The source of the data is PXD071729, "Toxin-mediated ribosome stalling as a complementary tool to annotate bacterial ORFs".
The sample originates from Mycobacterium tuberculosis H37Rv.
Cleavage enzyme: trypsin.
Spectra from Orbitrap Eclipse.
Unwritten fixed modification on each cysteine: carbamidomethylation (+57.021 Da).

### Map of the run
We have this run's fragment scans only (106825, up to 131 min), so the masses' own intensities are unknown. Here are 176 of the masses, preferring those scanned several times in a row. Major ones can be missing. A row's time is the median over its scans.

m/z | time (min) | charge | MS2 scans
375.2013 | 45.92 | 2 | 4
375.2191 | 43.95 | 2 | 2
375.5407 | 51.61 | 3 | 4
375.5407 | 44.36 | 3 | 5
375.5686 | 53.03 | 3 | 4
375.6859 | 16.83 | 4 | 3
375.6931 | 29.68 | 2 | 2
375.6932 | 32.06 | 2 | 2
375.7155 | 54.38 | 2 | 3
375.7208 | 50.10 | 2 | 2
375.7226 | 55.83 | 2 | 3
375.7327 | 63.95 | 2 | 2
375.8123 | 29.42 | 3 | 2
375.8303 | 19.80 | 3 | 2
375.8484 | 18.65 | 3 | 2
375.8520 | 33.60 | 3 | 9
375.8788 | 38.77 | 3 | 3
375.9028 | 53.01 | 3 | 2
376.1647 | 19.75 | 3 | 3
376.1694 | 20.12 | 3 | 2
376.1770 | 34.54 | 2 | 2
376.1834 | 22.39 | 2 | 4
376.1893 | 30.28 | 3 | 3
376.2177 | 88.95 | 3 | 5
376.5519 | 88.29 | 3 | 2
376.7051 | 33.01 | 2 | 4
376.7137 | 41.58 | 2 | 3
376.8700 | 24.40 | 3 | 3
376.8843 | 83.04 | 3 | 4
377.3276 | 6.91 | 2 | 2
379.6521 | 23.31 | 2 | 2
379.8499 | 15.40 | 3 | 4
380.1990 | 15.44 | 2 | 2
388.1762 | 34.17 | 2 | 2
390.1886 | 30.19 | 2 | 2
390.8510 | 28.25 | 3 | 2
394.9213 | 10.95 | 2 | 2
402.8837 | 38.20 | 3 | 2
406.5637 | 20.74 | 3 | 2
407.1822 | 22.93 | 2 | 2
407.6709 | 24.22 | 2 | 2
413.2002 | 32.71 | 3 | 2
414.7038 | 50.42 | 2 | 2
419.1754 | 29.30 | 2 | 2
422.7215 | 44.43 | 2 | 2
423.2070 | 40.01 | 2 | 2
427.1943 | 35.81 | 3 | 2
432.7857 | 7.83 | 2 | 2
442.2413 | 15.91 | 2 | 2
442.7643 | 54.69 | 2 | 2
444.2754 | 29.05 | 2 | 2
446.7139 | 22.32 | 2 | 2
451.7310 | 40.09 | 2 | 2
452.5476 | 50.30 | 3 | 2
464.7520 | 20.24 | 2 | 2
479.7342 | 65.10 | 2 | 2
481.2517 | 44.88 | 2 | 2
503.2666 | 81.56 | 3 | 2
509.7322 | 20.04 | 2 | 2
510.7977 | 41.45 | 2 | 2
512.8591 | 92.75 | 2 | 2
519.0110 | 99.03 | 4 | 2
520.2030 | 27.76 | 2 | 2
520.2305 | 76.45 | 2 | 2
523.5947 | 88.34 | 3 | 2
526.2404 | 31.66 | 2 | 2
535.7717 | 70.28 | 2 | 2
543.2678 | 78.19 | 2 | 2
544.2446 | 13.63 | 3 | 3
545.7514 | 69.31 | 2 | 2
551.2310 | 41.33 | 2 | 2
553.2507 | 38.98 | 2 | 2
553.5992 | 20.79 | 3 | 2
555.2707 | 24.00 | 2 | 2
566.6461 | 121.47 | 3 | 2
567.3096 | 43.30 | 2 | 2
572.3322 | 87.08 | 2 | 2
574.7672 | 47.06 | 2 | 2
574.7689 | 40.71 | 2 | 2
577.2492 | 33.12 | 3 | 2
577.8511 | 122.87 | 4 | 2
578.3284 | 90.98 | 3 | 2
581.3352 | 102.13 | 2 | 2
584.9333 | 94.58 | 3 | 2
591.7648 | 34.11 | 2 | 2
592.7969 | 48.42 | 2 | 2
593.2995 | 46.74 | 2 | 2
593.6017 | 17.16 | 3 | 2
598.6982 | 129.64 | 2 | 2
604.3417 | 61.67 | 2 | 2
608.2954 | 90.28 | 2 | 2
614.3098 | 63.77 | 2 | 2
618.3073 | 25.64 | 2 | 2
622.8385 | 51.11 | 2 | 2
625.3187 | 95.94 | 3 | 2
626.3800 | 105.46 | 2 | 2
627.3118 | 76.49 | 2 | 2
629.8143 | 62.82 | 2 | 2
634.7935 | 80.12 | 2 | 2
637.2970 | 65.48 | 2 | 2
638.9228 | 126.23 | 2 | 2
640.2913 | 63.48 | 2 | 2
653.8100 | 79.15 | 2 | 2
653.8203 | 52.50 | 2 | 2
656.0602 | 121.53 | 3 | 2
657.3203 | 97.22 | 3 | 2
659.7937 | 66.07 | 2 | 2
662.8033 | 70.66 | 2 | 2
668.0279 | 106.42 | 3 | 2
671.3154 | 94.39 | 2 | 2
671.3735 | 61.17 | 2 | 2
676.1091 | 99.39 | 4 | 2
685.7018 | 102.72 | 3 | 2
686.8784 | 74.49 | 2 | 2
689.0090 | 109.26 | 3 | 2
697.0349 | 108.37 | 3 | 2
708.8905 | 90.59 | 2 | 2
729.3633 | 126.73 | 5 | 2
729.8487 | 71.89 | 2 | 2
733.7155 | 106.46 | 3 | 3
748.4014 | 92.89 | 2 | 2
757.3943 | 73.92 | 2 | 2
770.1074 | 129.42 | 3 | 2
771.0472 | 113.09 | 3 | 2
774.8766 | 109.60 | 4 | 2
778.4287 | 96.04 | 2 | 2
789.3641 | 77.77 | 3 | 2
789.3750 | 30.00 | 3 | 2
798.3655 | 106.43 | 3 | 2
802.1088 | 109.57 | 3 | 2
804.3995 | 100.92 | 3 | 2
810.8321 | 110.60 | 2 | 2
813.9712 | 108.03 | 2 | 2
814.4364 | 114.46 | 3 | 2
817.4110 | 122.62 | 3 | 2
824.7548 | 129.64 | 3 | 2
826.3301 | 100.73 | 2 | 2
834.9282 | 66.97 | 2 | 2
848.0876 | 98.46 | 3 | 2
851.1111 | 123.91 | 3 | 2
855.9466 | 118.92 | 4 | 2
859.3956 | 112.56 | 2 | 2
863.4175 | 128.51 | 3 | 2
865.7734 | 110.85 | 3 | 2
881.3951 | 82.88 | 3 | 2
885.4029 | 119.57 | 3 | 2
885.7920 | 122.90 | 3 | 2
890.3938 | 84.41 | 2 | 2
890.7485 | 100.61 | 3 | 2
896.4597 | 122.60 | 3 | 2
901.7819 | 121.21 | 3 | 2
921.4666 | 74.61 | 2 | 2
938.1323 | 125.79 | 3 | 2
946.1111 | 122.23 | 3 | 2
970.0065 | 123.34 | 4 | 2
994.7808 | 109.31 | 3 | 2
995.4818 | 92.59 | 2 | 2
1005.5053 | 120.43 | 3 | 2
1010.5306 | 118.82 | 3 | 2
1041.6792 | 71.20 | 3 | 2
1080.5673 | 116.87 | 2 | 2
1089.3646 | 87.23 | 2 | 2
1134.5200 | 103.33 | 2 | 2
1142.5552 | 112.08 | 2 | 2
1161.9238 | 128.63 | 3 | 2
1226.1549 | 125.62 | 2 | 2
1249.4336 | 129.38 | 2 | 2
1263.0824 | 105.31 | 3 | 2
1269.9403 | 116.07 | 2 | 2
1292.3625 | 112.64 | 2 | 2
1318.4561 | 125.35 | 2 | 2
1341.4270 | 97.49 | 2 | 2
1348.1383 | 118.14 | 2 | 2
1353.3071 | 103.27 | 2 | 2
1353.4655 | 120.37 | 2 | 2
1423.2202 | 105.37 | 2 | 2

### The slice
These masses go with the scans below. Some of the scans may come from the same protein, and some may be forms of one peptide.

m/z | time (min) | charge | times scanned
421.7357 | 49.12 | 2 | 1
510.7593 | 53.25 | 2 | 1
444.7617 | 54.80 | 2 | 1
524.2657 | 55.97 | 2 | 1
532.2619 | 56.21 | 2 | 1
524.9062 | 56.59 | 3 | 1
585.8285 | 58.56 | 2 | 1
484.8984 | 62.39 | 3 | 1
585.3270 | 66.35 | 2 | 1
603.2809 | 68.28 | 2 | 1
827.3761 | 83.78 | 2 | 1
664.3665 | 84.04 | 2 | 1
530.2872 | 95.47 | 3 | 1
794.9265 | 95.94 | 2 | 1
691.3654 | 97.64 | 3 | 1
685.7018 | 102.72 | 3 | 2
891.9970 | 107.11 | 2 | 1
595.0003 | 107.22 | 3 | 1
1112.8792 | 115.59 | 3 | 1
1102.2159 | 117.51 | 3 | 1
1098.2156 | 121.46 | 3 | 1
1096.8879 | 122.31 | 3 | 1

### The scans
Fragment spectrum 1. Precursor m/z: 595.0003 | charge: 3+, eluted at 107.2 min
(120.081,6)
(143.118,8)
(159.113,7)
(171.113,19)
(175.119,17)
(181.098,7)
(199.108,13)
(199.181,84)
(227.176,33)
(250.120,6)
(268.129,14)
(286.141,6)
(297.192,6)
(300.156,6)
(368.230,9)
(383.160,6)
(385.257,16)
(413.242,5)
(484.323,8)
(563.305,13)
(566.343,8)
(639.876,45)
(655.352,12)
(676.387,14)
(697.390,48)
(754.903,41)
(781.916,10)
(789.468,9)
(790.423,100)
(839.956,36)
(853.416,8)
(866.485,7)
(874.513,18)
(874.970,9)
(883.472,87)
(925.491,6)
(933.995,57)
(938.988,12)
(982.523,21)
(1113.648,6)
Possible peptides:
  GLEEQLPGGILLSTVEK | 0.90
From: NADH-quinone oxidoreductase subunit B (nuoB, P9WJH1)
Labelled peaks:
(120.081,6) [n/a]
(143.118,8) [a2]
(159.113,7) [n/a]
(171.113,19) [b2]
(175.119,17) [n/a]
(181.098,7) [n/a]
(199.108,13) [n/a]
(199.181,84) [n/a]
(227.176,33) [n/a]
(250.120,6) [n/a]
(268.129,14) [n/a]
(286.141,6) [n/a]
(297.192,6) [n/a]
(300.156,6) [b3]
(368.230,9) [n/a]
(383.160,6) [n/a]
(385.257,16) [n/a]
(413.242,5) [n/a]
(484.323,8) [n/a]
(563.305,13) [y5]
(566.343,8) [n/a]
(639.876,45) [n/a]
(655.352,12) [n/a]
(676.387,14) [y6]
(697.390,48) [n/a]
(754.903,41) [n/a]
(781.916,10) [n/a]
(789.468,9) [y7]
(790.423,100) [n/a]
(839.956,36) [n/a]
(853.416,8) [n/a]
(866.485,7) [n/a]
(874.513,18) [n/a]
(874.970,9) [n/a]
(883.472,87) [n/a]
(925.491,6) [n/a]
(933.995,57) [n/a]
(938.988,12) [n/a]
(982.523,21) [n/a]
(1113.648,6) [y11]

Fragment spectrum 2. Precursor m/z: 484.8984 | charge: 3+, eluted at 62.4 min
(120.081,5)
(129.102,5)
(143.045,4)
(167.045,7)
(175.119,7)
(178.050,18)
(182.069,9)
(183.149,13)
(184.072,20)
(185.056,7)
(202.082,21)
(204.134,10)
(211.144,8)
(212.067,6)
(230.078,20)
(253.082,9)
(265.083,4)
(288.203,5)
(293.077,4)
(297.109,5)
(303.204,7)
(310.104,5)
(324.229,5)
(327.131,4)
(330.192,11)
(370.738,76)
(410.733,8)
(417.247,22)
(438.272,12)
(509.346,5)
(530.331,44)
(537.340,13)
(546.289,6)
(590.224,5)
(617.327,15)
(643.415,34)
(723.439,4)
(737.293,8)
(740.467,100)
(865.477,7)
Possible peptides:
  KACDDFVAEEIR | 0.90
From: HTH-type transcriptional regulatory protein RaaS (raaS, O86312)
Labelled peaks:
(120.081,5) [imm F]
(129.102,5) [n/a]
(143.045,4) [n/a]
(167.045,7) [n/a]
(175.119,7) [y1]
(178.050,18) [n/a]
(182.069,9) [n/a]
(183.149,13) [n/a]
(184.072,20) [n/a]
(185.056,7) [n/a]
(202.082,21) [n/a]
(204.134,10) [n/a]
(211.144,8) [n/a]
(212.067,6) [n/a]
(230.078,20) [n/a]
(253.082,9) [n/a]
(265.083,4) [n/a]
(288.203,5) [y2]
(293.077,4) [n/a]
(297.109,5) [n/a]
(303.204,7) [n/a]
(310.104,5) [n/a]
(324.229,5) [n/a]
(327.131,4) [n/a]
(330.192,11) [n/a]
(370.738,76) [n/a]
(410.733,8) [n/a]
(417.247,22) [y3]
(438.272,12) [n/a]
(509.346,5) [n/a]
(530.331,44) [n/a]
(537.340,13) [n/a]
(546.289,6) [y4]
(590.224,5) [b5]
(617.327,15) [y5]
(643.415,34) [n/a]
(723.439,4) [n/a]
(737.293,8) [b6]
(740.467,100) [n/a]
(865.477,7) [n/a]
Probable co-eluting peptide: NDPLLNVGK [z=2] - y2 204.13, b2 230.08, y3 303.20, b3 327.13, y5 530.33, y6 643.42, y7 740.47

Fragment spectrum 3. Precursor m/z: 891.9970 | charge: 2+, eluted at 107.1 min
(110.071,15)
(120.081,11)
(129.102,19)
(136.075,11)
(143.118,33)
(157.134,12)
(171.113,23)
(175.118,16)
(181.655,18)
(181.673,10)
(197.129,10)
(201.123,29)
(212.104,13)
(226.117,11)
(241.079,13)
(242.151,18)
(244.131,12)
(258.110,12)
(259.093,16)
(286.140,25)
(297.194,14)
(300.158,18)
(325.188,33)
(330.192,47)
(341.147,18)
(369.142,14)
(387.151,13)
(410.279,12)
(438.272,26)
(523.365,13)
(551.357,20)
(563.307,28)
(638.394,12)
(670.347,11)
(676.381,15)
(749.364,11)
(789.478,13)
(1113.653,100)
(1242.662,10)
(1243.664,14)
Same neutral mass as scan 1, at another charge and at about the same time. Shared peaks include scan 1's b2, b3, y5, y6, y7 and y11.
Possible peptides:
  GLEEQLPGGILLSTVEK | 0.90
From: NADH-quinone oxidoreductase subunit B (nuoB, P9WJH1)
Labelled peaks:
(110.071,15) [n/a]
(120.081,11) [n/a]
(129.102,19) [y1-H2O]
(136.075,11) [n/a]
(143.118,33) [a2]
(157.134,12) [n/a]
(171.113,23) [b2]
(175.118,16) [n/a]
(181.655,18) [n/a]
(181.673,10) [n/a]
(197.129,10) [n/a]
(201.123,29) [n/a]
(212.104,13) [PGG internal]
(226.117,11) [n/a]
(241.079,13) [n/a]
(242.151,18) [n/a]
(244.131,12) [n/a]
(258.110,12) [n/a]
(259.093,16) [n/a]
(286.140,25) [n/a]
(297.194,14) [n/a]
(300.158,18) [b3]
(325.188,33) [LPGG internal]
(330.192,47) [n/a]
(341.147,18) [n/a]
(369.142,14) [EEQ-H2O internal]
(387.151,13) [EEQ internal]
(410.279,12) [n/a]
(438.272,26) [PGGIL internal]
(523.365,13) [n/a]
(551.357,20) [PGGILL internal]
(563.307,28) [y5]
(638.394,12) [n/a]
(670.347,11) [b6]
(676.381,15) [y6]
(749.364,11) [n/a]
(789.478,13) [y7]
(1113.653,100) [y11]
(1242.662,10) [n/a]
(1243.664,14) [n/a]

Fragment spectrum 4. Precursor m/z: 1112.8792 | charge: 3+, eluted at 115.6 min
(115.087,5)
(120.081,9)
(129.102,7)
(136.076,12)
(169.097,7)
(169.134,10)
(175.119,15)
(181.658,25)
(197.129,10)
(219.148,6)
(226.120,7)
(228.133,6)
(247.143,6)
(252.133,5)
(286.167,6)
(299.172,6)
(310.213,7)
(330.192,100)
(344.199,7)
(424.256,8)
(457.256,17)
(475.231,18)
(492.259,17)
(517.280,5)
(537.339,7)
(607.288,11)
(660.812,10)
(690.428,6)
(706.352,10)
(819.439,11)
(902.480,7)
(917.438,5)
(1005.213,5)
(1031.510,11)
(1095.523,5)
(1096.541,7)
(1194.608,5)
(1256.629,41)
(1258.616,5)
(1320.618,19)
Possible peptides:
  VFPVLNLAVGGSGGGDPATGSYPQEM(ox)LVDW(diox)VR | 0.40
  other | 0.60
From: Possible beta-1,3-glucanase (Rv0315, O07242), if the peptide is right
Labelled peaks:
(115.087,5) [n/a]
(120.081,9) [imm F]
(129.102,7) [n/a]
(136.076,12) [imm Y]
(169.097,7) [n/a]
(169.134,10) [n/a]
(175.119,15) [y1]
(181.658,25) [n/a]
(197.129,10) [n/a]
(219.148,6) [a2]
(226.120,7) [n/a]
(228.133,6) [AVG internal]
(247.143,6) [b2]
(252.133,5) [n/a]
(286.167,6) [n/a]
(299.172,6) [NLA internal]
(310.213,7) [PVL internal]
(330.192,100) [n/a]
(344.199,7) [b3]
(424.256,8) [PVLN internal]
(457.256,17) [n/a]
(475.231,18) [y3-NH3]
(492.259,17) [y3]
(517.280,5) [n/a]
(537.339,7) [PVLNL internal]
(607.288,11) [y4]
(660.812,10) [y10²⁺]
(690.428,6) [n/a]
(706.352,10) [y5]
(819.439,11) [y6]
(902.480,7) [y7-CH4SO]
(917.438,5) [n/a]
(1005.213,5) [n/a]
(1031.510,11) [n/a]
(1095.523,5) [y8]
(1096.541,7) [n/a]
(1194.608,5) [n/a]
(1256.629,41) [y10-CH4SO]
(1258.616,5) [n/a]
(1320.618,19) [y10]

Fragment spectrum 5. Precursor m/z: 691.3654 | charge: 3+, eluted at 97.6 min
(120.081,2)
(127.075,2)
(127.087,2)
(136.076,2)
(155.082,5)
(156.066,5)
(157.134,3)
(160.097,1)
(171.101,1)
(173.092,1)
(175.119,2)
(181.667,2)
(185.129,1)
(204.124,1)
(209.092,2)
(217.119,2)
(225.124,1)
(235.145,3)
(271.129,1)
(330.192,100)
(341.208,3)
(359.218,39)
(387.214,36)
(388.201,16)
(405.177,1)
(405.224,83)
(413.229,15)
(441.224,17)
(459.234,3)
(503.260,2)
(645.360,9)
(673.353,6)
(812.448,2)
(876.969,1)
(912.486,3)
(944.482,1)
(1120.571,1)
Possible peptides: none found

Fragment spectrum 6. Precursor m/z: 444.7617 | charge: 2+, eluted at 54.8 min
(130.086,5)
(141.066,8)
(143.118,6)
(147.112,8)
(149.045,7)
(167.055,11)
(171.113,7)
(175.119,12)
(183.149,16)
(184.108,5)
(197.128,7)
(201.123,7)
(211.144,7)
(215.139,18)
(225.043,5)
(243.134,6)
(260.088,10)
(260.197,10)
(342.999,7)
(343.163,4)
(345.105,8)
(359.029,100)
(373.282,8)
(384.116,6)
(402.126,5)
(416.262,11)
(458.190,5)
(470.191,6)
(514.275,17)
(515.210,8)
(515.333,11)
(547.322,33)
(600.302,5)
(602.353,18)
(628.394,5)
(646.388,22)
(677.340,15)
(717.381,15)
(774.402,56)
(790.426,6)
Possible peptides:
  ELVTGLTR | 0.90
From: Esterase/beta-lactamase LipL (lipL, P71778)
Labelled peaks:
(130.086,5) [n/a]
(141.066,8) [n/a]
(143.118,6) [n/a]
(147.112,8) [n/a]
(149.045,7) [n/a]
(167.055,11) [n/a]
(171.113,7) [n/a]
(175.119,12) [y1]
(183.149,16) [n/a]
(184.108,5) [n/a]
(197.128,7) [n/a]
(201.123,7) [n/a]
(211.144,7) [n/a]
(215.139,18) [a2]
(225.043,5) [n/a]
(243.134,6) [b2]
(260.088,10) [n/a]
(260.197,10) [n/a]
(342.999,7) [n/a]
(343.163,4) [n/a]
(345.105,8) [n/a]
(359.029,100) [n/a]
(373.282,8) [n/a]
(384.116,6) [n/a]
(402.126,5) [n/a]
(416.262,11) [n/a]
(458.190,5) [n/a]
(470.191,6) [n/a]
(514.275,17) [n/a]
(515.210,8) [n/a]
(515.333,11) [n/a]
(547.322,33) [y5]
(600.302,5) [n/a]
(602.353,18) [n/a]
(628.394,5) [n/a]
(646.388,22) [y6]
(677.340,15) [n/a]
(717.381,15) [n/a]
(774.402,56) [n/a]
(790.426,6) [n/a]
Probable co-eluting peptide: IGDGGDLLK [z=2] - y1 147.11, b2 171.11, y2 260.20, b4 343.16, y3 373.28, b6 515.21, y6 602.35, y7 717.38, y8 774.40

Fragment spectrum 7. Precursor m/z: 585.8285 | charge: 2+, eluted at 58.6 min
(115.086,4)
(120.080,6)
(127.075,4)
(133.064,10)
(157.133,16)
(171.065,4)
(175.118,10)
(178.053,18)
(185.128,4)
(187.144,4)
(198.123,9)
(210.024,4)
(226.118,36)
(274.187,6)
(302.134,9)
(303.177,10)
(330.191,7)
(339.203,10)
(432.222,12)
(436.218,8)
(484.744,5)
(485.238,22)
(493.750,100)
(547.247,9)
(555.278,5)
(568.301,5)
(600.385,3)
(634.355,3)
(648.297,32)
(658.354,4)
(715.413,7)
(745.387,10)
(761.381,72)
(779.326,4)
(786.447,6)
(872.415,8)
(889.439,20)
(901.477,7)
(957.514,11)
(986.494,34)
Possible peptides:
  IGVGVSTAPDVR | 0.90
From: Uncharacterized protein Rv0628c (Rv0628c, P9WKS7)
Labelled peaks:
(115.086,4) [n/a]
(120.080,6) [n/a]
(127.075,4) [n/a]
(133.064,10) [n/a]
(157.133,16) [n/a]
(171.065,4) [n/a]
(175.118,10) [y1]
(178.053,18) [n/a]
(185.128,4) [n/a]
(187.144,4) [n/a]
(198.123,9) [n/a]
(210.024,4) [n/a]
(226.118,36) [n/a]
(274.187,6) [y2]
(302.134,9) [n/a]
(303.177,10) [n/a]
(330.191,7) [n/a]
(339.203,10) [n/a]
(432.222,12) [n/a]
(436.218,8) [n/a]
(484.744,5) [n/a]
(485.238,22) [n/a]
(493.750,100) [n/a]
(547.247,9) [n/a]
(555.278,5) [n/a]
(568.301,5) [n/a]
(600.385,3) [n/a]
(634.355,3) [n/a]
(648.297,32) [n/a]
(658.354,4) [y6]
(715.413,7) [n/a]
(745.387,10) [y7]
(761.381,72) [n/a]
(779.326,4) [n/a]
(786.447,6) [n/a]
(872.415,8) [n/a]
(889.439,20) [n/a]
(901.477,7) [y9]
(957.514,11) [n/a]
(986.494,34) [n/a]
Probable co-eluting peptide: ALPQLTDEQR [z=2] - b2 185.13, y2 303.18, y3 432.22, y4 547.25, y5 648.30, y6 761.38, y7 889.44, y8 986.49

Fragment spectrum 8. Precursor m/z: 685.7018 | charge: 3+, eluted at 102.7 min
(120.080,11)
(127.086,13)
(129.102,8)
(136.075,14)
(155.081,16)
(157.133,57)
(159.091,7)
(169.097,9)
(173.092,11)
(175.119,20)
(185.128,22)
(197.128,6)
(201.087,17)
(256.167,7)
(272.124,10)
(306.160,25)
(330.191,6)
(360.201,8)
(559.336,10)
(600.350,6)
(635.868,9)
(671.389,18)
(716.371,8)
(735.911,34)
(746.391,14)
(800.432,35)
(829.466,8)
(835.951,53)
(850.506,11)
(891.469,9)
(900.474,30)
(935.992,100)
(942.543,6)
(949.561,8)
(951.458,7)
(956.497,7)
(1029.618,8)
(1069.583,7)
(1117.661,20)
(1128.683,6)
Possible peptides:
  AIAEAEEAALLARPTIEMR | 0.99
From: NADH-quinone oxidoreductase subunit B (nuoB, P9WJH1)
Labelled peaks:
(120.080,11) [n/a]
(127.086,13) [n/a]
(129.102,8) [n/a]
(136.075,14) [n/a]
(155.081,16) [n/a]
(157.133,57) [a2]
(159.091,7) [n/a]
(169.097,9) [n/a]
(173.092,11) [AE-CO internal]
(175.119,20) [y1]
(185.128,22) [b2]
(197.128,6) [n/a]
(201.087,17) [AE internal]
(256.167,7) [b3]
(272.124,10) [AEA internal]
(306.160,25) [y2]
(330.191,6) [n/a]
(360.201,8) [n/a]
(559.336,10) [n/a]
(600.350,6) [y10²⁺]
(635.868,9) [y11²⁺]
(671.389,18) [y12²⁺]
(716.371,8) [n/a]
(735.911,34) [y13²⁺]
(746.391,14) [y6]
(800.432,35) [y14²⁺]
(829.466,8) [n/a]
(835.951,53) [y15²⁺]
(850.506,11) [n/a]
(891.469,9) [y16-H2O²⁺]
(900.474,30) [y16²⁺]
(935.992,100) [y17²⁺]
(942.543,6) [n/a]
(949.561,8) [n/a]
(951.458,7) [n/a]
(956.497,7) [y8-NH3]
(1029.618,8) [n/a]
(1069.583,7) [y9-NH3]
(1117.661,20) [n/a]
(1128.683,6) [n/a]

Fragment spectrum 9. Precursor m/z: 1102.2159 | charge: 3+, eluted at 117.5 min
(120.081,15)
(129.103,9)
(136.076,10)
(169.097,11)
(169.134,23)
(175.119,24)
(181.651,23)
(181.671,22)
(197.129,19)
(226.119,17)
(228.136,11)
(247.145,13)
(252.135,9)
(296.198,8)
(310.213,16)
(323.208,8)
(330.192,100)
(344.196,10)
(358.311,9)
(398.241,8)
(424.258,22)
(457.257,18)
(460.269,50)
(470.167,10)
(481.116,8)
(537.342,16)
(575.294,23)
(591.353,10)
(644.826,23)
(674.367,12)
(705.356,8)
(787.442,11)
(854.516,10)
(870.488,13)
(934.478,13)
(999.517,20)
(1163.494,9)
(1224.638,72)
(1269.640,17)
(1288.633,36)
Possible peptides:
  VFPVLNLAVGGSGGGDPATGSYPQEM(ox)LVDWVR | 0.90
From: Possible beta-1,3-glucanase (Rv0315, O07242)
Labelled peaks:
(120.081,15) [imm F]
(129.103,9) [n/a]
(136.076,10) [imm Y]
(169.097,11) [n/a]
(169.134,23) [n/a]
(175.119,24) [y1]
(181.651,23) [n/a]
(181.671,22) [n/a]
(197.129,19) [n/a]
(226.119,17) [n/a]
(228.136,11) [AVG internal]
(247.145,13) [b2]
(252.135,9) [n/a]
(296.198,8) [n/a]
(310.213,16) [PVL internal]
(323.208,8) [n/a]
(330.192,100) [n/a]
(344.196,10) [b3]
(358.311,9) [n/a]
(398.241,8) [NLAV internal]
(424.258,22) [PVLN internal]
(457.257,18) [n/a]
(460.269,50) [y3]
(470.167,10) [n/a]
(481.116,8) [n/a]
(537.342,16) [PVLNL internal]
(575.294,23) [y4]
(591.353,10) [n/a]
(644.826,23) [y10²⁺]
(674.367,12) [y5]
(705.356,8) [n/a]
(787.442,11) [y6]
(854.516,10) [b8]
(870.488,13) [y7-CH4SO]
(934.478,13) [y7]
(999.517,20) [n/a]
(1163.494,9) [n/a]
(1224.638,72) [y10-CH4SO]
(1269.640,17) [n/a]
(1288.633,36) [y10]

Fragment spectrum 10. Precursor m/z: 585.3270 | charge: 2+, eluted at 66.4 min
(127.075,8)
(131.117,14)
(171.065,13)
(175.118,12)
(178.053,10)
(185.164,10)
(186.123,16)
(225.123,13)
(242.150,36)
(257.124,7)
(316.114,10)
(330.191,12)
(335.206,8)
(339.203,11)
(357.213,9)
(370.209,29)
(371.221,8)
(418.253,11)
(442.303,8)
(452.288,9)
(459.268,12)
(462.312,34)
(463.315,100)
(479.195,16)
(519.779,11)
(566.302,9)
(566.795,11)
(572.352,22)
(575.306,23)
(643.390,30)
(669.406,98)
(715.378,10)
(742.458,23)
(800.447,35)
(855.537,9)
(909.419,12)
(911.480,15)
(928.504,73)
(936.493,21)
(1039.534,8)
Possible peptides:
  IQQMPLGINR | 0.99
From: NADH-quinone oxidoreductase subunit B (nuoB, P9WJH1)
Labelled peaks:
(127.075,8) [n/a]
(131.117,14) [n/a]
(171.065,13) [n/a]
(175.118,12) [y1]
(178.053,10) [n/a]
(185.164,10) [n/a]
(186.123,16) [n/a]
(225.123,13) [b2-NH3]
(242.150,36) [b2]
(257.124,7) [QQ internal]
(316.114,10) [n/a]
(330.191,12) [n/a]
(335.206,8) [y6²⁺]
(339.203,11) [n/a]
(357.213,9) [n/a]
(370.209,29) [b3]
(371.221,8) [n/a]
(418.253,11) [n/a]
(442.303,8) [n/a]
(452.288,9) [n/a]
(459.268,12) [y4]
(462.312,34) [n/a]
(463.315,100) [n/a]
(479.195,16) [n/a]
(519.779,11) [n/a]
(566.302,9) [n/a]
(566.795,11) [n/a]
(572.352,22) [y5]
(575.306,23) [n/a]
(643.390,30) [n/a]
(669.406,98) [y6]
(715.378,10) [n/a]
(742.458,23) [n/a]
(800.447,35) [y7]
(855.537,9) [n/a]
(909.419,12) [n/a]
(911.480,15) [y8-NH3]
(928.504,73) [y8]
(936.493,21) [n/a]
(1039.534,8) [y9-NH3]
Probable co-eluting peptide: EGEIVAGVIQR [z=2] - b3 316.11, y6 643.39, y7 742.46, y8 855.54

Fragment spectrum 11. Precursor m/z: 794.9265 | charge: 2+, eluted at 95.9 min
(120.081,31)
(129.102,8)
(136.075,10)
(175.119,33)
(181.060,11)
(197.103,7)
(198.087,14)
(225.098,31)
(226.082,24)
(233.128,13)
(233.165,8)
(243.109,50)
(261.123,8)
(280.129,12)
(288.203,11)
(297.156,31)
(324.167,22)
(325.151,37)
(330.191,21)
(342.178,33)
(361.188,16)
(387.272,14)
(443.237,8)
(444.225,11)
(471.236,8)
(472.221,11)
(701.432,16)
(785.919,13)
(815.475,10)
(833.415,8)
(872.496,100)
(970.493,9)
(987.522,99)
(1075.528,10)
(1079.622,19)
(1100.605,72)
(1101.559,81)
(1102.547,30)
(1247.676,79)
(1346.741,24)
Possible peptides:
  QNVFLDGNSNLVLR | 0.99
From: Possible beta-1,3-glucanase (Rv0315, O07242)
Labelled peaks:
(120.081,31) [imm F]
(129.102,8) [n/a]
(136.075,10) [n/a]
(175.119,33) [y1]
(181.060,11) [n/a]
(197.103,7) [n/a]
(198.087,14) [n/a]
(225.098,31) [b2-H2O]
(226.082,24) [b2-NH3]
(233.128,13) [n/a]
(233.165,8) [n/a]
(243.109,50) [b2]
(261.123,8) [n/a]
(280.129,12) [n/a]
(288.203,11) [y2]
(297.156,31) [n/a]
(324.167,22) [b3-H2O]
(325.151,37) [b3-NH3]
(330.191,21) [n/a]
(342.178,33) [b3]
(361.188,16) [NVF internal]
(387.272,14) [y3]
(443.237,8) [n/a]
(444.225,11) [n/a]
(471.236,8) [b4-H2O]
(472.221,11) [b4-NH3]
(701.432,16) [y6]
(785.919,13) [p-H2O²⁺]
(815.475,10) [y7]
(833.415,8) [n/a]
(872.496,100) [y8]
(970.493,9) [y9-NH3]
(987.522,99) [y9]
(1075.528,10) [n/a]
(1079.622,19) [n/a]
(1100.605,72) [y10]
(1101.559,81) [n/a]
(1102.547,30) [n/a]
(1247.676,79) [y11]
(1346.741,24) [y12]

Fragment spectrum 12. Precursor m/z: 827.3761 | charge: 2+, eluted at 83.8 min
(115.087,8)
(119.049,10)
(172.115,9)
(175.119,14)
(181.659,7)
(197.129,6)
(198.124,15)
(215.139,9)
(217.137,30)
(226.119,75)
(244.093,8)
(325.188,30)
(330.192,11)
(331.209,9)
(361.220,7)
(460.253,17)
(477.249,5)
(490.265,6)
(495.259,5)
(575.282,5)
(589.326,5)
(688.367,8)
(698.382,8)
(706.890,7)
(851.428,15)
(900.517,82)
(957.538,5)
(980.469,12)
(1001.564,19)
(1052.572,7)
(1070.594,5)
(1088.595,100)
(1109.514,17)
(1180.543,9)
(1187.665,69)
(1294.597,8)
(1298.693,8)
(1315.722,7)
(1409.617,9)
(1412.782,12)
Possible peptides:
  MIDNAEEYLDEGVR | 0.99
From: HTH-type transcriptional regulatory protein RaaS (raaS, O86312)
Labelled peaks:
(115.087,8) [n/a]
(119.049,10) [n/a]
(172.115,9) [n/a]
(175.119,14) [y1]
(181.659,7) [n/a]
(197.129,6) [n/a]
(198.124,15) [n/a]
(215.139,9) [n/a]
(217.137,30) [a2]
(226.119,75) [n/a]
(244.093,8) [n/a]
(325.188,30) [n/a]
(330.192,11) [n/a]
(331.209,9) [y3]
(361.220,7) [n/a]
(460.253,17) [y4]
(477.249,5) [n/a]
(490.265,6) [n/a]
(495.259,5) [n/a]
(575.282,5) [y5]
(589.326,5) [n/a]
(688.367,8) [y6]
(698.382,8) [n/a]
(706.890,7) [n/a]
(851.428,15) [y7]
(900.517,82) [n/a]
(957.538,5) [n/a]
(980.469,12) [y8]
(1001.564,19) [n/a]
(1052.572,7) [n/a]
(1070.594,5) [n/a]
(1088.595,100) [n/a]
(1109.514,17) [y9]
(1180.543,9) [y10]
(1187.665,69) [n/a]
(1294.597,8) [y11]
(1298.693,8) [n/a]
(1315.722,7) [n/a]
(1409.617,9) [y12]
(1412.782,12) [n/a]

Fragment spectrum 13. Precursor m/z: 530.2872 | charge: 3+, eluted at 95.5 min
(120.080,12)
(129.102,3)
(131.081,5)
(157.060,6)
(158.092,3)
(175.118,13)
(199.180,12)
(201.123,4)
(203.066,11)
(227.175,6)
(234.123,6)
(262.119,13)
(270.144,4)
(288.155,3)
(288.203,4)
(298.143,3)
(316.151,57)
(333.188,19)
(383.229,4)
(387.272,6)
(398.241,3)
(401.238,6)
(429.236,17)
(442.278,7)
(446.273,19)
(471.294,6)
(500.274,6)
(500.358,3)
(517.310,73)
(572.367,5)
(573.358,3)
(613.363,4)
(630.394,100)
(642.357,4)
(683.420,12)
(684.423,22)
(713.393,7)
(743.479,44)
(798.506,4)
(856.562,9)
Same neutral mass as scan 11, in a different charge state and at about the same time. The peaks in common include that scan's y1, y2 and y3.
Possible peptides:
  QNVFLDGNSNLVLR | 0.90
From: Possible beta-1,3-glucanase (Rv0315, O07242)
Labelled peaks:
(120.080,12) [imm F]
(129.102,3) [n/a]
(131.081,5) [n/a]
(157.060,6) [n/a]
(158.092,3) [y1-NH3]
(175.118,13) [y1]
(199.180,12) [n/a]
(201.123,4) [n/a]
(203.066,11) [n/a]
(227.175,6) [n/a]
(234.123,6) [n/a]
(262.119,13) [n/a]
(270.144,4) [n/a]
(288.155,3) [n/a]
(288.203,4) [y2]
(298.143,3) [n/a]
(316.151,57) [n/a]
(333.188,19) [n/a]
(383.229,4) [n/a]
(387.272,6) [y3]
(398.241,3) [n/a]
(401.238,6) [n/a]
(429.236,17) [n/a]
(442.278,7) [n/a]
(446.273,19) [n/a]
(471.294,6) [n/a]
(500.274,6) [n/a]
(500.358,3) [y4]
(517.310,73) [n/a]
(572.367,5) [n/a]
(573.358,3) [n/a]
(613.363,4) [n/a]
(630.394,100) [n/a]
(642.357,4) [n/a]
(683.420,12) [y6-H2O]
(684.423,22) [n/a]
(713.393,7) [n/a]
(743.479,44) [n/a]
(798.506,4) [n/a]
(856.562,9) [n/a]
Probable co-eluting peptide: SDLLIALGTR [z=2] - b2 203.07, b3 316.15, y3 333.19, b4 429.24, y4 446.27, y5 517.31, y6 630.39, y7 743.48, y8 856.56

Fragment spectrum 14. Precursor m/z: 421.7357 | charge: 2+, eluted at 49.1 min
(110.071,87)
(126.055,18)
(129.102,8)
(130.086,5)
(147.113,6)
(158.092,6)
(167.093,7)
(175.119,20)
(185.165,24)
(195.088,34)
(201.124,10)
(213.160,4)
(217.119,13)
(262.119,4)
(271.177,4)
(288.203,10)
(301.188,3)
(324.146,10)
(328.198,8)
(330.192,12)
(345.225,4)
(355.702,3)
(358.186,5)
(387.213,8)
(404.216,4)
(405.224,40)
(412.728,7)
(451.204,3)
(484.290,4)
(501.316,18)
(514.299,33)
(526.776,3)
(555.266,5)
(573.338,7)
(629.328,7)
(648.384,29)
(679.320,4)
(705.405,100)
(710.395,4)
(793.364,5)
Possible peptides:
  HGFGVGLR | 0.99
From: HTH-type transcriptional regulatory protein RaaS (raaS, O86312)
Labelled peaks:
(110.071,87) [imm H]
(126.055,18) [n/a]
(129.102,8) [n/a]
(130.086,5) [n/a]
(147.113,6) [n/a]
(158.092,6) [y1-NH3]
(167.093,7) [a2]
(175.119,20) [y1]
(185.165,24) [n/a]
(195.088,34) [b2]
(201.124,10) [n/a]
(213.160,4) [n/a]
(217.119,13) [n/a]
(262.119,4) [GFG internal]
(271.177,4) [y2-NH3]
(288.203,10) [y2]
(301.188,3) [n/a]
(324.146,10) [b3-H2O]
(328.198,8) [y3-NH3]
(330.192,12) [n/a]
(345.225,4) [y3]
(355.702,3) [n/a]
(358.186,5) [n/a]
(387.213,8) [n/a]
(404.216,4) [n/a]
(405.224,40) [n/a]
(412.728,7) [p-H2O²⁺]
(451.204,3) [n/a]
(484.290,4) [y5-NH3]
(501.316,18) [y5]
(514.299,33) [n/a]
(526.776,3) [n/a]
(555.266,5) [b6]
(573.338,7) [n/a]
(629.328,7) [n/a]
(648.384,29) [y6]
(679.320,4) [n/a]
(705.405,100) [y7]
(710.395,4) [n/a]
(793.364,5) [n/a]

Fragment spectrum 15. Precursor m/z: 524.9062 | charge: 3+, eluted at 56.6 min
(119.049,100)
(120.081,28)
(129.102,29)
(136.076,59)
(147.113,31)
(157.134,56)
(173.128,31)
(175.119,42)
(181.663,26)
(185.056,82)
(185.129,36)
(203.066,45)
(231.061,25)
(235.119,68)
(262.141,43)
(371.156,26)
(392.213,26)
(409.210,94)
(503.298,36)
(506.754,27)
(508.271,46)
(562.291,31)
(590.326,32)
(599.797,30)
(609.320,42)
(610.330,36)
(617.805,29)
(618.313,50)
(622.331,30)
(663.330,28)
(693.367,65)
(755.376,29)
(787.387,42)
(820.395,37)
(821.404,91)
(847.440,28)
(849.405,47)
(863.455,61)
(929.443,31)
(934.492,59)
Possible peptides:
  DGSDSVAWHGDTIGR | 0.90
From: Fe2OG dioxygenase domain-containing protein (Rv1000c, L7N6A4)
Labelled peaks:
(119.049,100) [n/a]
(120.081,28) [n/a]
(129.102,29) [n/a]
(136.076,59) [n/a]
(147.113,31) [n/a]
(157.134,56) [n/a]
(173.128,31) [n/a]
(175.119,42) [y1]
(181.663,26) [n/a]
(185.056,82) [n/a]
(185.129,36) [n/a]
(203.066,45) [n/a]
(231.061,25) [n/a]
(235.119,68) [n/a]
(262.141,43) [n/a]
(371.156,26) [n/a]
(392.213,26) [n/a]
(409.210,94) [n/a]
(503.298,36) [n/a]
(506.754,27) [y9²⁺]
(508.271,46) [n/a]
(562.291,31) [n/a]
(590.326,32) [n/a]
(599.797,30) [y11²⁺]
(609.320,42) [n/a]
(610.330,36) [n/a]
(617.805,29) [n/a]
(618.313,50) [y6]
(622.331,30) [n/a]
(663.330,28) [n/a]
(693.367,65) [n/a]
(755.376,29) [y7]
(787.387,42) [n/a]
(820.395,37) [n/a]
(821.404,91) [n/a]
(847.440,28) [n/a]
(849.405,47) [n/a]
(863.455,61) [n/a]
(929.443,31) [n/a]
(934.492,59) [n/a]

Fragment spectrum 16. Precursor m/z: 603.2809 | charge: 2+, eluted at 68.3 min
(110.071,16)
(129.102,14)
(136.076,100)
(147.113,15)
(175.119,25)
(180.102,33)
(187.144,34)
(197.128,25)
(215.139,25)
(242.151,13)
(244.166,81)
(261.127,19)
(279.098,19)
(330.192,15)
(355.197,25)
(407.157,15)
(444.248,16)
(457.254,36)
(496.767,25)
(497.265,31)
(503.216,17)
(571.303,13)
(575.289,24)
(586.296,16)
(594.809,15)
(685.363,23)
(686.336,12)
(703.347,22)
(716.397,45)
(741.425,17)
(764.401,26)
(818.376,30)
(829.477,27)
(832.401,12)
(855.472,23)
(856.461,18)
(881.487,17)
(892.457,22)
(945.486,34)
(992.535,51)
Possible peptides:
  (pyro)-QIYDQMAEPK | 0.99
From: NADH-quinone oxidoreductase subunit B (nuoB, P9WJH1)
Labelled peaks:
(110.071,16) [n/a]
(129.102,14) [y1-H2O]
(136.076,100) [imm Y]
(147.113,15) [y1]
(175.119,25) [n/a]
(180.102,33) [n/a]
(187.144,34) [n/a]
(197.128,25) [a2]
(215.139,25) [n/a]
(242.151,13) [n/a]
(244.166,81) [y2]
(261.127,19) [n/a]
(279.098,19) [n/a]
(330.192,15) [n/a]
(355.197,25) [y3-H2O]
(407.157,15) [YDQ internal]
(444.248,16) [y4]
(457.254,36) [n/a]
(496.767,25) [n/a]
(497.265,31) [n/a]
(503.216,17) [b4]
(571.303,13) [n/a]
(575.289,24) [y5]
(586.296,16) [n/a]
(594.809,15) [n/a]
(685.363,23) [n/a]
(686.336,12) [n/a]
(703.347,22) [y6]
(716.397,45) [n/a]
(741.425,17) [n/a]
(764.401,26) [n/a]
(818.376,30) [y7]
(829.477,27) [n/a]
(832.401,12) [n/a]
(855.472,23) [n/a]
(856.461,18) [n/a]
(881.487,17) [n/a]
(892.457,22) [n/a]
(945.486,34) [n/a]
(992.535,51) [n/a]
Probable co-eluting peptide: LM(ox)LM(ox)VEPGAGR [z=2] - y1 175.12, b2 261.13, y5 457.25, y6 586.30, y7 685.36, y8 832.40, y9 945.49

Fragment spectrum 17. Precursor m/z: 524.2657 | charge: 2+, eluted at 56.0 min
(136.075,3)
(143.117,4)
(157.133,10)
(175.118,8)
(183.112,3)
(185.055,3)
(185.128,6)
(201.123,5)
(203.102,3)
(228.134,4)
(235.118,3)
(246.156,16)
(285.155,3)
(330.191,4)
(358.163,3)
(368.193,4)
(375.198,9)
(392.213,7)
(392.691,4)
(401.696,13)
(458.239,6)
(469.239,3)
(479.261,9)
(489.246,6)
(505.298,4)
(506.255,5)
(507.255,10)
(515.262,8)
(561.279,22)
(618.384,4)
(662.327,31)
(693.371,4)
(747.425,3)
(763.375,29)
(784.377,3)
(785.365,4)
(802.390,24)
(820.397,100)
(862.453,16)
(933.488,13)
Possible peptides:
  GGIGTTWEAR | 0.99
From: Possible beta-1,3-glucanase (Rv0315, O07242)
Labelled peaks:
(136.075,3) [n/a]
(143.117,4) [n/a]
(157.133,10) [n/a]
(175.118,8) [y1]
(183.112,3) [n/a]
(185.055,3) [n/a]
(185.128,6) [n/a]
(201.123,5) [n/a]
(203.102,3) [TT internal]
(228.134,4) [b3]
(235.118,3) [n/a]
(246.156,16) [y2]
(285.155,3) [b4]
(330.191,4) [n/a]
(358.163,3) [n/a]
(368.193,4) [b5-H2O]
(375.198,9) [y3]
(392.213,7) [n/a]
(392.691,4) [n/a]
(401.696,13) [y7-H2O²⁺]
(458.239,6) [y8-H2O²⁺]
(469.239,3) [b6-H2O]
(479.261,9) [n/a]
(489.246,6) [n/a]
(505.298,4) [n/a]
(506.255,5) [n/a]
(507.255,10) [n/a]
(515.262,8) [p-H2O²⁺]
(561.279,22) [y4]
(618.384,4) [n/a]
(662.327,31) [y5]
(693.371,4) [n/a]
(747.425,3) [n/a]
(763.375,29) [y6]
(784.377,3) [n/a]
(785.365,4) [n/a]
(802.390,24) [y7-H2O]
(820.397,100) [y7]
(862.453,16) [n/a]
(933.488,13) [y8]
Probable co-eluting peptide: IADELISTGK [z=2] - b2 185.13, y4 392.21, y5 505.30, y6 618.38, y7 747.43, y8 862.45

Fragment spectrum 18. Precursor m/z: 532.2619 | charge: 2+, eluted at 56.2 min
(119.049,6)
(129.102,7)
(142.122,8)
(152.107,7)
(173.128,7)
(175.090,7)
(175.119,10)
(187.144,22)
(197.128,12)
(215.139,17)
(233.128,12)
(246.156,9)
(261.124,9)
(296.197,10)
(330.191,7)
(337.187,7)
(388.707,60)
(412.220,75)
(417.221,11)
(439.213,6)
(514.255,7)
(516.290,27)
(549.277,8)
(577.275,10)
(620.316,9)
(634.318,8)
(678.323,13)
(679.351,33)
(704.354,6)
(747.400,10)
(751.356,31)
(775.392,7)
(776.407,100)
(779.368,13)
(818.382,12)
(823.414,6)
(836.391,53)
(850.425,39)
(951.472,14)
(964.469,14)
Against scan 17, the neutral mass is about 15.99 Da heavier. Shared peaks include that scan's y1 and y2. Moved by the same mass: that scan's y4 to 577.28, y5 to 678.32, y6 to 779.37, y7 to 836.39.
Possible peptides:
  GGIGTTW(ox)EAR | 0.70
  other | 0.30
From: Possible beta-1,3-glucanase (Rv0315, O07242), if the peptide is right
Labelled peaks:
(119.049,6) [n/a]
(129.102,7) [n/a]
(142.122,8) [n/a]
(152.107,7) [n/a]
(173.128,7) [n/a]
(175.090,7) [n/a]
(175.119,10) [y1]
(187.144,22) [n/a]
(197.128,12) [n/a]
(215.139,17) [n/a]
(233.128,12) [n/a]
(246.156,9) [y2]
(261.124,9) [n/a]
(296.197,10) [n/a]
(330.191,7) [n/a]
(337.187,7) [n/a]
(388.707,60) [n/a]
(412.220,75) [n/a]
(417.221,11) [n/a]
(439.213,6) [n/a]
(514.255,7) [n/a]
(516.290,27) [n/a]
(549.277,8) [n/a]
(577.275,10) [y4]
(620.316,9) [n/a]
(634.318,8) [n/a]
(678.323,13) [y5]
(679.351,33) [n/a]
(704.354,6) [n/a]
(747.400,10) [n/a]
(751.356,31) [n/a]
(775.392,7) [n/a]
(776.407,100) [n/a]
(779.368,13) [y6]
(818.382,12) [n/a]
(823.414,6) [n/a]
(836.391,53) [y7]
(850.425,39) [n/a]
(951.472,14) [n/a]
(964.469,14) [n/a]

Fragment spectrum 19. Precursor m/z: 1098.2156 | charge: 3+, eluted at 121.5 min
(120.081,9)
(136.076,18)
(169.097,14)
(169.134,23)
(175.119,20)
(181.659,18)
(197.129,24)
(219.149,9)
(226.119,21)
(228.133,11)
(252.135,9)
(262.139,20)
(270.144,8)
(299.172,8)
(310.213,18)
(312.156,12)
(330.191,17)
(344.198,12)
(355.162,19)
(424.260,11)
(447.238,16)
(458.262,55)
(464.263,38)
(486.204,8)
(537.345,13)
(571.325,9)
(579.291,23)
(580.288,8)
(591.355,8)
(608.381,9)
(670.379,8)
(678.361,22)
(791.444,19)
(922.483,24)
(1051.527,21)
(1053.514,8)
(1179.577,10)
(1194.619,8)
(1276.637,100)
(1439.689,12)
Possible peptides:
  VFPVLNLAVGGSGGGDPATGSYPQEMLVDW(kyn)VR | 0.40
  other | 0.60
From: Possible beta-1,3-glucanase (Rv0315, O07242), if the peptide is right
Labelled peaks:
(120.081,9) [imm F]
(136.076,18) [imm Y]
(169.097,14) [PA internal]
(169.134,23) [PV-CO internal]
(175.119,20) [y1]
(181.659,18) [n/a]
(197.129,24) [PV internal]
(219.149,9) [a2]
(226.119,21) [PQ internal]
(228.133,11) [LN internal]
(252.135,9) [PAT-H2O internal]
(262.139,20) [n/a]
(270.144,8) [PAT internal]
(299.172,8) [NLA internal]
(310.213,18) [PVL internal]
(312.156,12) [n/a]
(330.191,17) [n/a]
(344.198,12) [b3]
(355.162,19) [PQE internal]
(424.260,11) [n/a]
(447.238,16) [y3-NH3]
(458.262,55) [n/a]
(464.263,38) [y3]
(486.204,8) [PQEM internal]
(537.345,13) [n/a]
(571.325,9) [n/a]
(579.291,23) [y4]
(580.288,8) [n/a]
(591.355,8) [n/a]
(608.381,9) [PVLNLA internal]
(670.379,8) [n/a]
(678.361,22) [y5]
(791.444,19) [y6]
(922.483,24) [y7]
(1051.527,21) [y8]
(1053.514,8) [n/a]
(1179.577,10) [y9]
(1194.619,8) [n/a]
(1276.637,100) [y10]
(1439.689,12) [n/a]

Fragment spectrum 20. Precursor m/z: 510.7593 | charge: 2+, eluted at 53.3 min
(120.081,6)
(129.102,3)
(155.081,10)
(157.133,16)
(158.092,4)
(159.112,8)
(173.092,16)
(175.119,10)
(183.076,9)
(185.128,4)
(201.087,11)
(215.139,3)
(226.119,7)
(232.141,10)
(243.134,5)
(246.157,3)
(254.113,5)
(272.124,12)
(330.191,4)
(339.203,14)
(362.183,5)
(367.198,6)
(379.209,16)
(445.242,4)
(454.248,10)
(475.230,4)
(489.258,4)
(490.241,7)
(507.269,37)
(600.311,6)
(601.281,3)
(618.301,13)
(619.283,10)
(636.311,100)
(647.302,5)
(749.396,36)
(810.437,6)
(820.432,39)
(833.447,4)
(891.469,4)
Possible peptides:
  EAAIEQFGR | 0.99
From: HTH-type transcriptional regulatory protein RaaS (raaS, O86312)
Labelled peaks:
(120.081,6) [imm F]
(129.102,3) [n/a]
(155.081,10) [n/a]
(157.133,16) [AI-CO internal]
(158.092,4) [y1-NH3]
(159.112,8) [n/a]
(173.092,16) [a2]
(175.119,10) [y1]
(183.076,9) [b2-H2O]
(185.128,4) [AI internal]
(201.087,11) [b2]
(215.139,3) [IE-CO internal]
(226.119,7) [n/a]
(232.141,10) [y2]
(243.134,5) [IE internal]
(246.157,3) [n/a]
(254.113,5) [b3-H2O]
(272.124,12) [b3]
(330.191,4) [n/a]
(339.203,14) [n/a]
(362.183,5) [y3-NH3]
(367.198,6) [b4-H2O]
(379.209,16) [y3]
(445.242,4) [n/a]
(454.248,10) [n/a]
(475.230,4) [n/a]
(489.258,4) [y4-H2O]
(490.241,7) [y4-NH3]
(507.269,37) [y4]
(600.311,6) [n/a]
(601.281,3) [n/a]
(618.301,13) [y5-H2O]
(619.283,10) [y5-NH3]
(636.311,100) [y5]
(647.302,5) [n/a]
(749.396,36) [y6]
(810.437,6) [n/a]
(820.432,39) [y7]
(833.447,4) [n/a]
(891.469,4) [y8]

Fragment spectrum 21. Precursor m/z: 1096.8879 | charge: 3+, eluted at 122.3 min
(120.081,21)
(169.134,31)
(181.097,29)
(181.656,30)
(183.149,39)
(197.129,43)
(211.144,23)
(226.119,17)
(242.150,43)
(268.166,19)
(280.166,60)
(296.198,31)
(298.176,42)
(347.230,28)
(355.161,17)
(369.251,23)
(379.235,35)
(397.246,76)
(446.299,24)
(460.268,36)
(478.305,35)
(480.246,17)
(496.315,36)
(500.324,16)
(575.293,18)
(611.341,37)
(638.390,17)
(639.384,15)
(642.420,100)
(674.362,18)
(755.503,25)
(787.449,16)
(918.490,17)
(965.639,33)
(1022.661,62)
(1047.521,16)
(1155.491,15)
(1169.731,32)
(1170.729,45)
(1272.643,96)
Against scan 9, this peptide measures about 15.98 Da lighter. The peaks in common include that scan's y3, y4, y5 and y6. Shifted by that mass: scan 9's y7 to 918.49, y10 to 1272.64.
Possible peptides:
  VFPVLNLAVGGSGGGDPATGSYPQEMLVDWVR | 0.60
  other | 0.40
From: Possible beta-1,3-glucanase (Rv0315, O07242), if the peptide is right
Labelled peaks:
(120.081,21) [imm F]
(169.134,31) [n/a]
(181.097,29) [n/a]
(181.656,30) [n/a]
(183.149,39) [n/a]
(197.129,43) [n/a]
(211.144,23) [n/a]
(226.119,17) [n/a]
(242.150,43) [n/a]
(268.166,19) [n/a]
(280.166,60) [n/a]
(296.198,31) [n/a]
(298.176,42) [n/a]
(347.230,28) [n/a]
(355.161,17) [n/a]
(369.251,23) [n/a]
(379.235,35) [n/a]
(397.246,76) [n/a]
(446.299,24) [n/a]
(460.268,36) [y3]
(478.305,35) [n/a]
(480.246,17) [n/a]
(496.315,36) [n/a]
(500.324,16) [n/a]
(575.293,18) [y4]
(611.341,37) [n/a]
(638.390,17) [n/a]
(639.384,15) [n/a]
(642.420,100) [n/a]
(674.362,18) [y5]
(755.503,25) [n/a]
(787.449,16) [y6]
(918.490,17) [y7]
(965.639,33) [n/a]
(1022.661,62) [n/a]
(1047.521,16) [y8]
(1155.491,15) [n/a]
(1169.731,32) [n/a]
(1170.729,45) [n/a]
(1272.643,96) [y10]
Probable co-eluting peptide: IQPTVVVDPDPDGPLMSNEIFGPILPVVTVK [z=3] - b2 242.15, y3 347.23, y4 446.30, b6 638.39, y6 642.42, y7 755.50, y9 965.64, y10 1022.66, y11 1169.73

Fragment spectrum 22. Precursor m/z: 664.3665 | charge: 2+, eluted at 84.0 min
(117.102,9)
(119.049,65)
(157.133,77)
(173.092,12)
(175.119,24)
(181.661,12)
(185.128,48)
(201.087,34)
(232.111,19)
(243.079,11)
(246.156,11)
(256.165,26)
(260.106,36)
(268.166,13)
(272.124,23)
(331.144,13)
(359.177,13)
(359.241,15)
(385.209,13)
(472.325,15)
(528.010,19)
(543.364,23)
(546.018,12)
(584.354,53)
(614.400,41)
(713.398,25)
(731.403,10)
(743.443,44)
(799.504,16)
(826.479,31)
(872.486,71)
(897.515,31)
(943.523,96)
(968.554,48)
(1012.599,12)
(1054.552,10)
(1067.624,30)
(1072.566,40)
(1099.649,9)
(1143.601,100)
Against scan 8, this peptide measures about 727.37 Da lighter. Recurring here: scan 8's b2, b3 and y1.
Possible peptides:
  AIAEAEEAALLAR | 0.99
From: NADH-quinone oxidoreductase subunit B (nuoB, P9WJH1)
Labelled peaks:
(117.102,9) [n/a]
(119.049,65) [n/a]
(157.133,77) [a2]
(173.092,12) [AE-CO internal]
(175.119,24) [y1]
(181.661,12) [n/a]
(185.128,48) [b2]
(201.087,34) [AE internal]
(232.111,19) [n/a]
(243.079,11) [n/a]
(246.156,11) [y2]
(256.165,26) [b3]
(260.106,36) [n/a]
(268.166,13) [n/a]
(272.124,23) [AEA internal]
(331.144,13) [n/a]
(359.177,13) [n/a]
(359.241,15) [y3]
(385.209,13) [b4]
(472.325,15) [y4]
(528.010,19) [n/a]
(543.364,23) [y5]
(546.018,12) [n/a]
(584.354,53) [n/a]
(614.400,41) [y6]
(713.398,25) [n/a]
(731.403,10) [n/a]
(743.443,44) [y7]
(799.504,16) [n/a]
(826.479,31) [n/a]
(872.486,71) [y8]
(897.515,31) [n/a]
(943.523,96) [y9]
(968.554,48) [n/a]
(1012.599,12) [n/a]
(1054.552,10) [y10-H2O]
(1067.624,30) [n/a]
(1072.566,40) [y10]
(1099.649,9) [n/a]
(1143.601,100) [y11]

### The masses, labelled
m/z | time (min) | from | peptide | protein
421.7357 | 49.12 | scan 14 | HGFGVGLR | raaS
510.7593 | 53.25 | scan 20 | EAAIEQFGR | raaS
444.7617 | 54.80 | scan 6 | ELVTGLTR | lipL
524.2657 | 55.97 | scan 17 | GGIGTTWEAR | Possible beta-1,3-glucanase (O07242)
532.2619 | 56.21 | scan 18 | GGIGTTW(ox)EAR (uncertain) | Possible beta-1,3-glucanase (O07242), if the peptide is right
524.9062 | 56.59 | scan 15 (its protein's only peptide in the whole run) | DGSDSVAWHGDTIGR | Fe2OG dioxygenase domain-containing protein (L7N6A4) (rests on one peptide)
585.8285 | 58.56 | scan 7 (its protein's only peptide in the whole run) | IGVGVSTAPDVR | Rv0628c (rests on one peptide)
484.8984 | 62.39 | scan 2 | KACDDFVAEEIR | raaS
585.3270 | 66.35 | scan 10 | IQQMPLGINR | nuoB
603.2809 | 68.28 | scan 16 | (pyro)-QIYDQMAEPK | nuoB
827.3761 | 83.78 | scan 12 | MIDNAEEYLDEGVR | raaS
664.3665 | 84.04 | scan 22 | AIAEAEEAALLAR | nuoB
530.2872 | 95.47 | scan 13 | QNVFLDGNSNLVLR | Possible beta-1,3-glucanase (O07242)
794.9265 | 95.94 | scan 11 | QNVFLDGNSNLVLR | Possible beta-1,3-glucanase (O07242)
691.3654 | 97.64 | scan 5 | not assigned | -
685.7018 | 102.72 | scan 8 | AIAEAEEAALLARPTIEMR | nuoB
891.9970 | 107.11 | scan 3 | GLEEQLPGGILLSTVEK | nuoB
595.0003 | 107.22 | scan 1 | GLEEQLPGGILLSTVEK | nuoB
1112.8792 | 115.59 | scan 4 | VFPVLNLAVGGSGGGDPATGSYPQEM(ox)LVDW(diox)VR (only a guess) | Possible beta-1,3-glucanase (O07242), if the peptide is right
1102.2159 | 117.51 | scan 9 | VFPVLNLAVGGSGGGDPATGSYPQEM(ox)LVDWVR | Possible beta-1,3-glucanase (O07242)
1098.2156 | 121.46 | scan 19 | VFPVLNLAVGGSGGGDPATGSYPQEMLVDW(kyn)VR (only a guess) | Possible beta-1,3-glucanase (O07242), if the peptide is right
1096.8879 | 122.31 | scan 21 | VFPVLNLAVGGSGGGDPATGSYPQEMLVDWVR (uncertain) | Possible beta-1,3-glucanase (O07242), if the peptide is right

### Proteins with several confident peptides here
- Scans 1, 3, 8, 10, 16 and 22: 5 peptides of NADH-quinone oxidoreductase subunit B (nuoB, P9WJH1). These scans cover residues 2-18, 86-95, 150-159 and 162-180 of its 184 residues.
- Scans 2, 12, 14 and 20: 4 peptides of HTH-type transcriptional regulatory protein RaaS (raaS, O86312). These scans cover residues 14-30, 55-66 and 116-129 of its 212 residues.
- Scans 9, 11, 13 and 17: 3 peptides of Possible beta-1,3-glucanase (Rv0315, O07242). These scans cover residues 104-117, 136-145 and 261-292 of its 294 residues. Scans 4, 18, 19 and 21 may belong here too.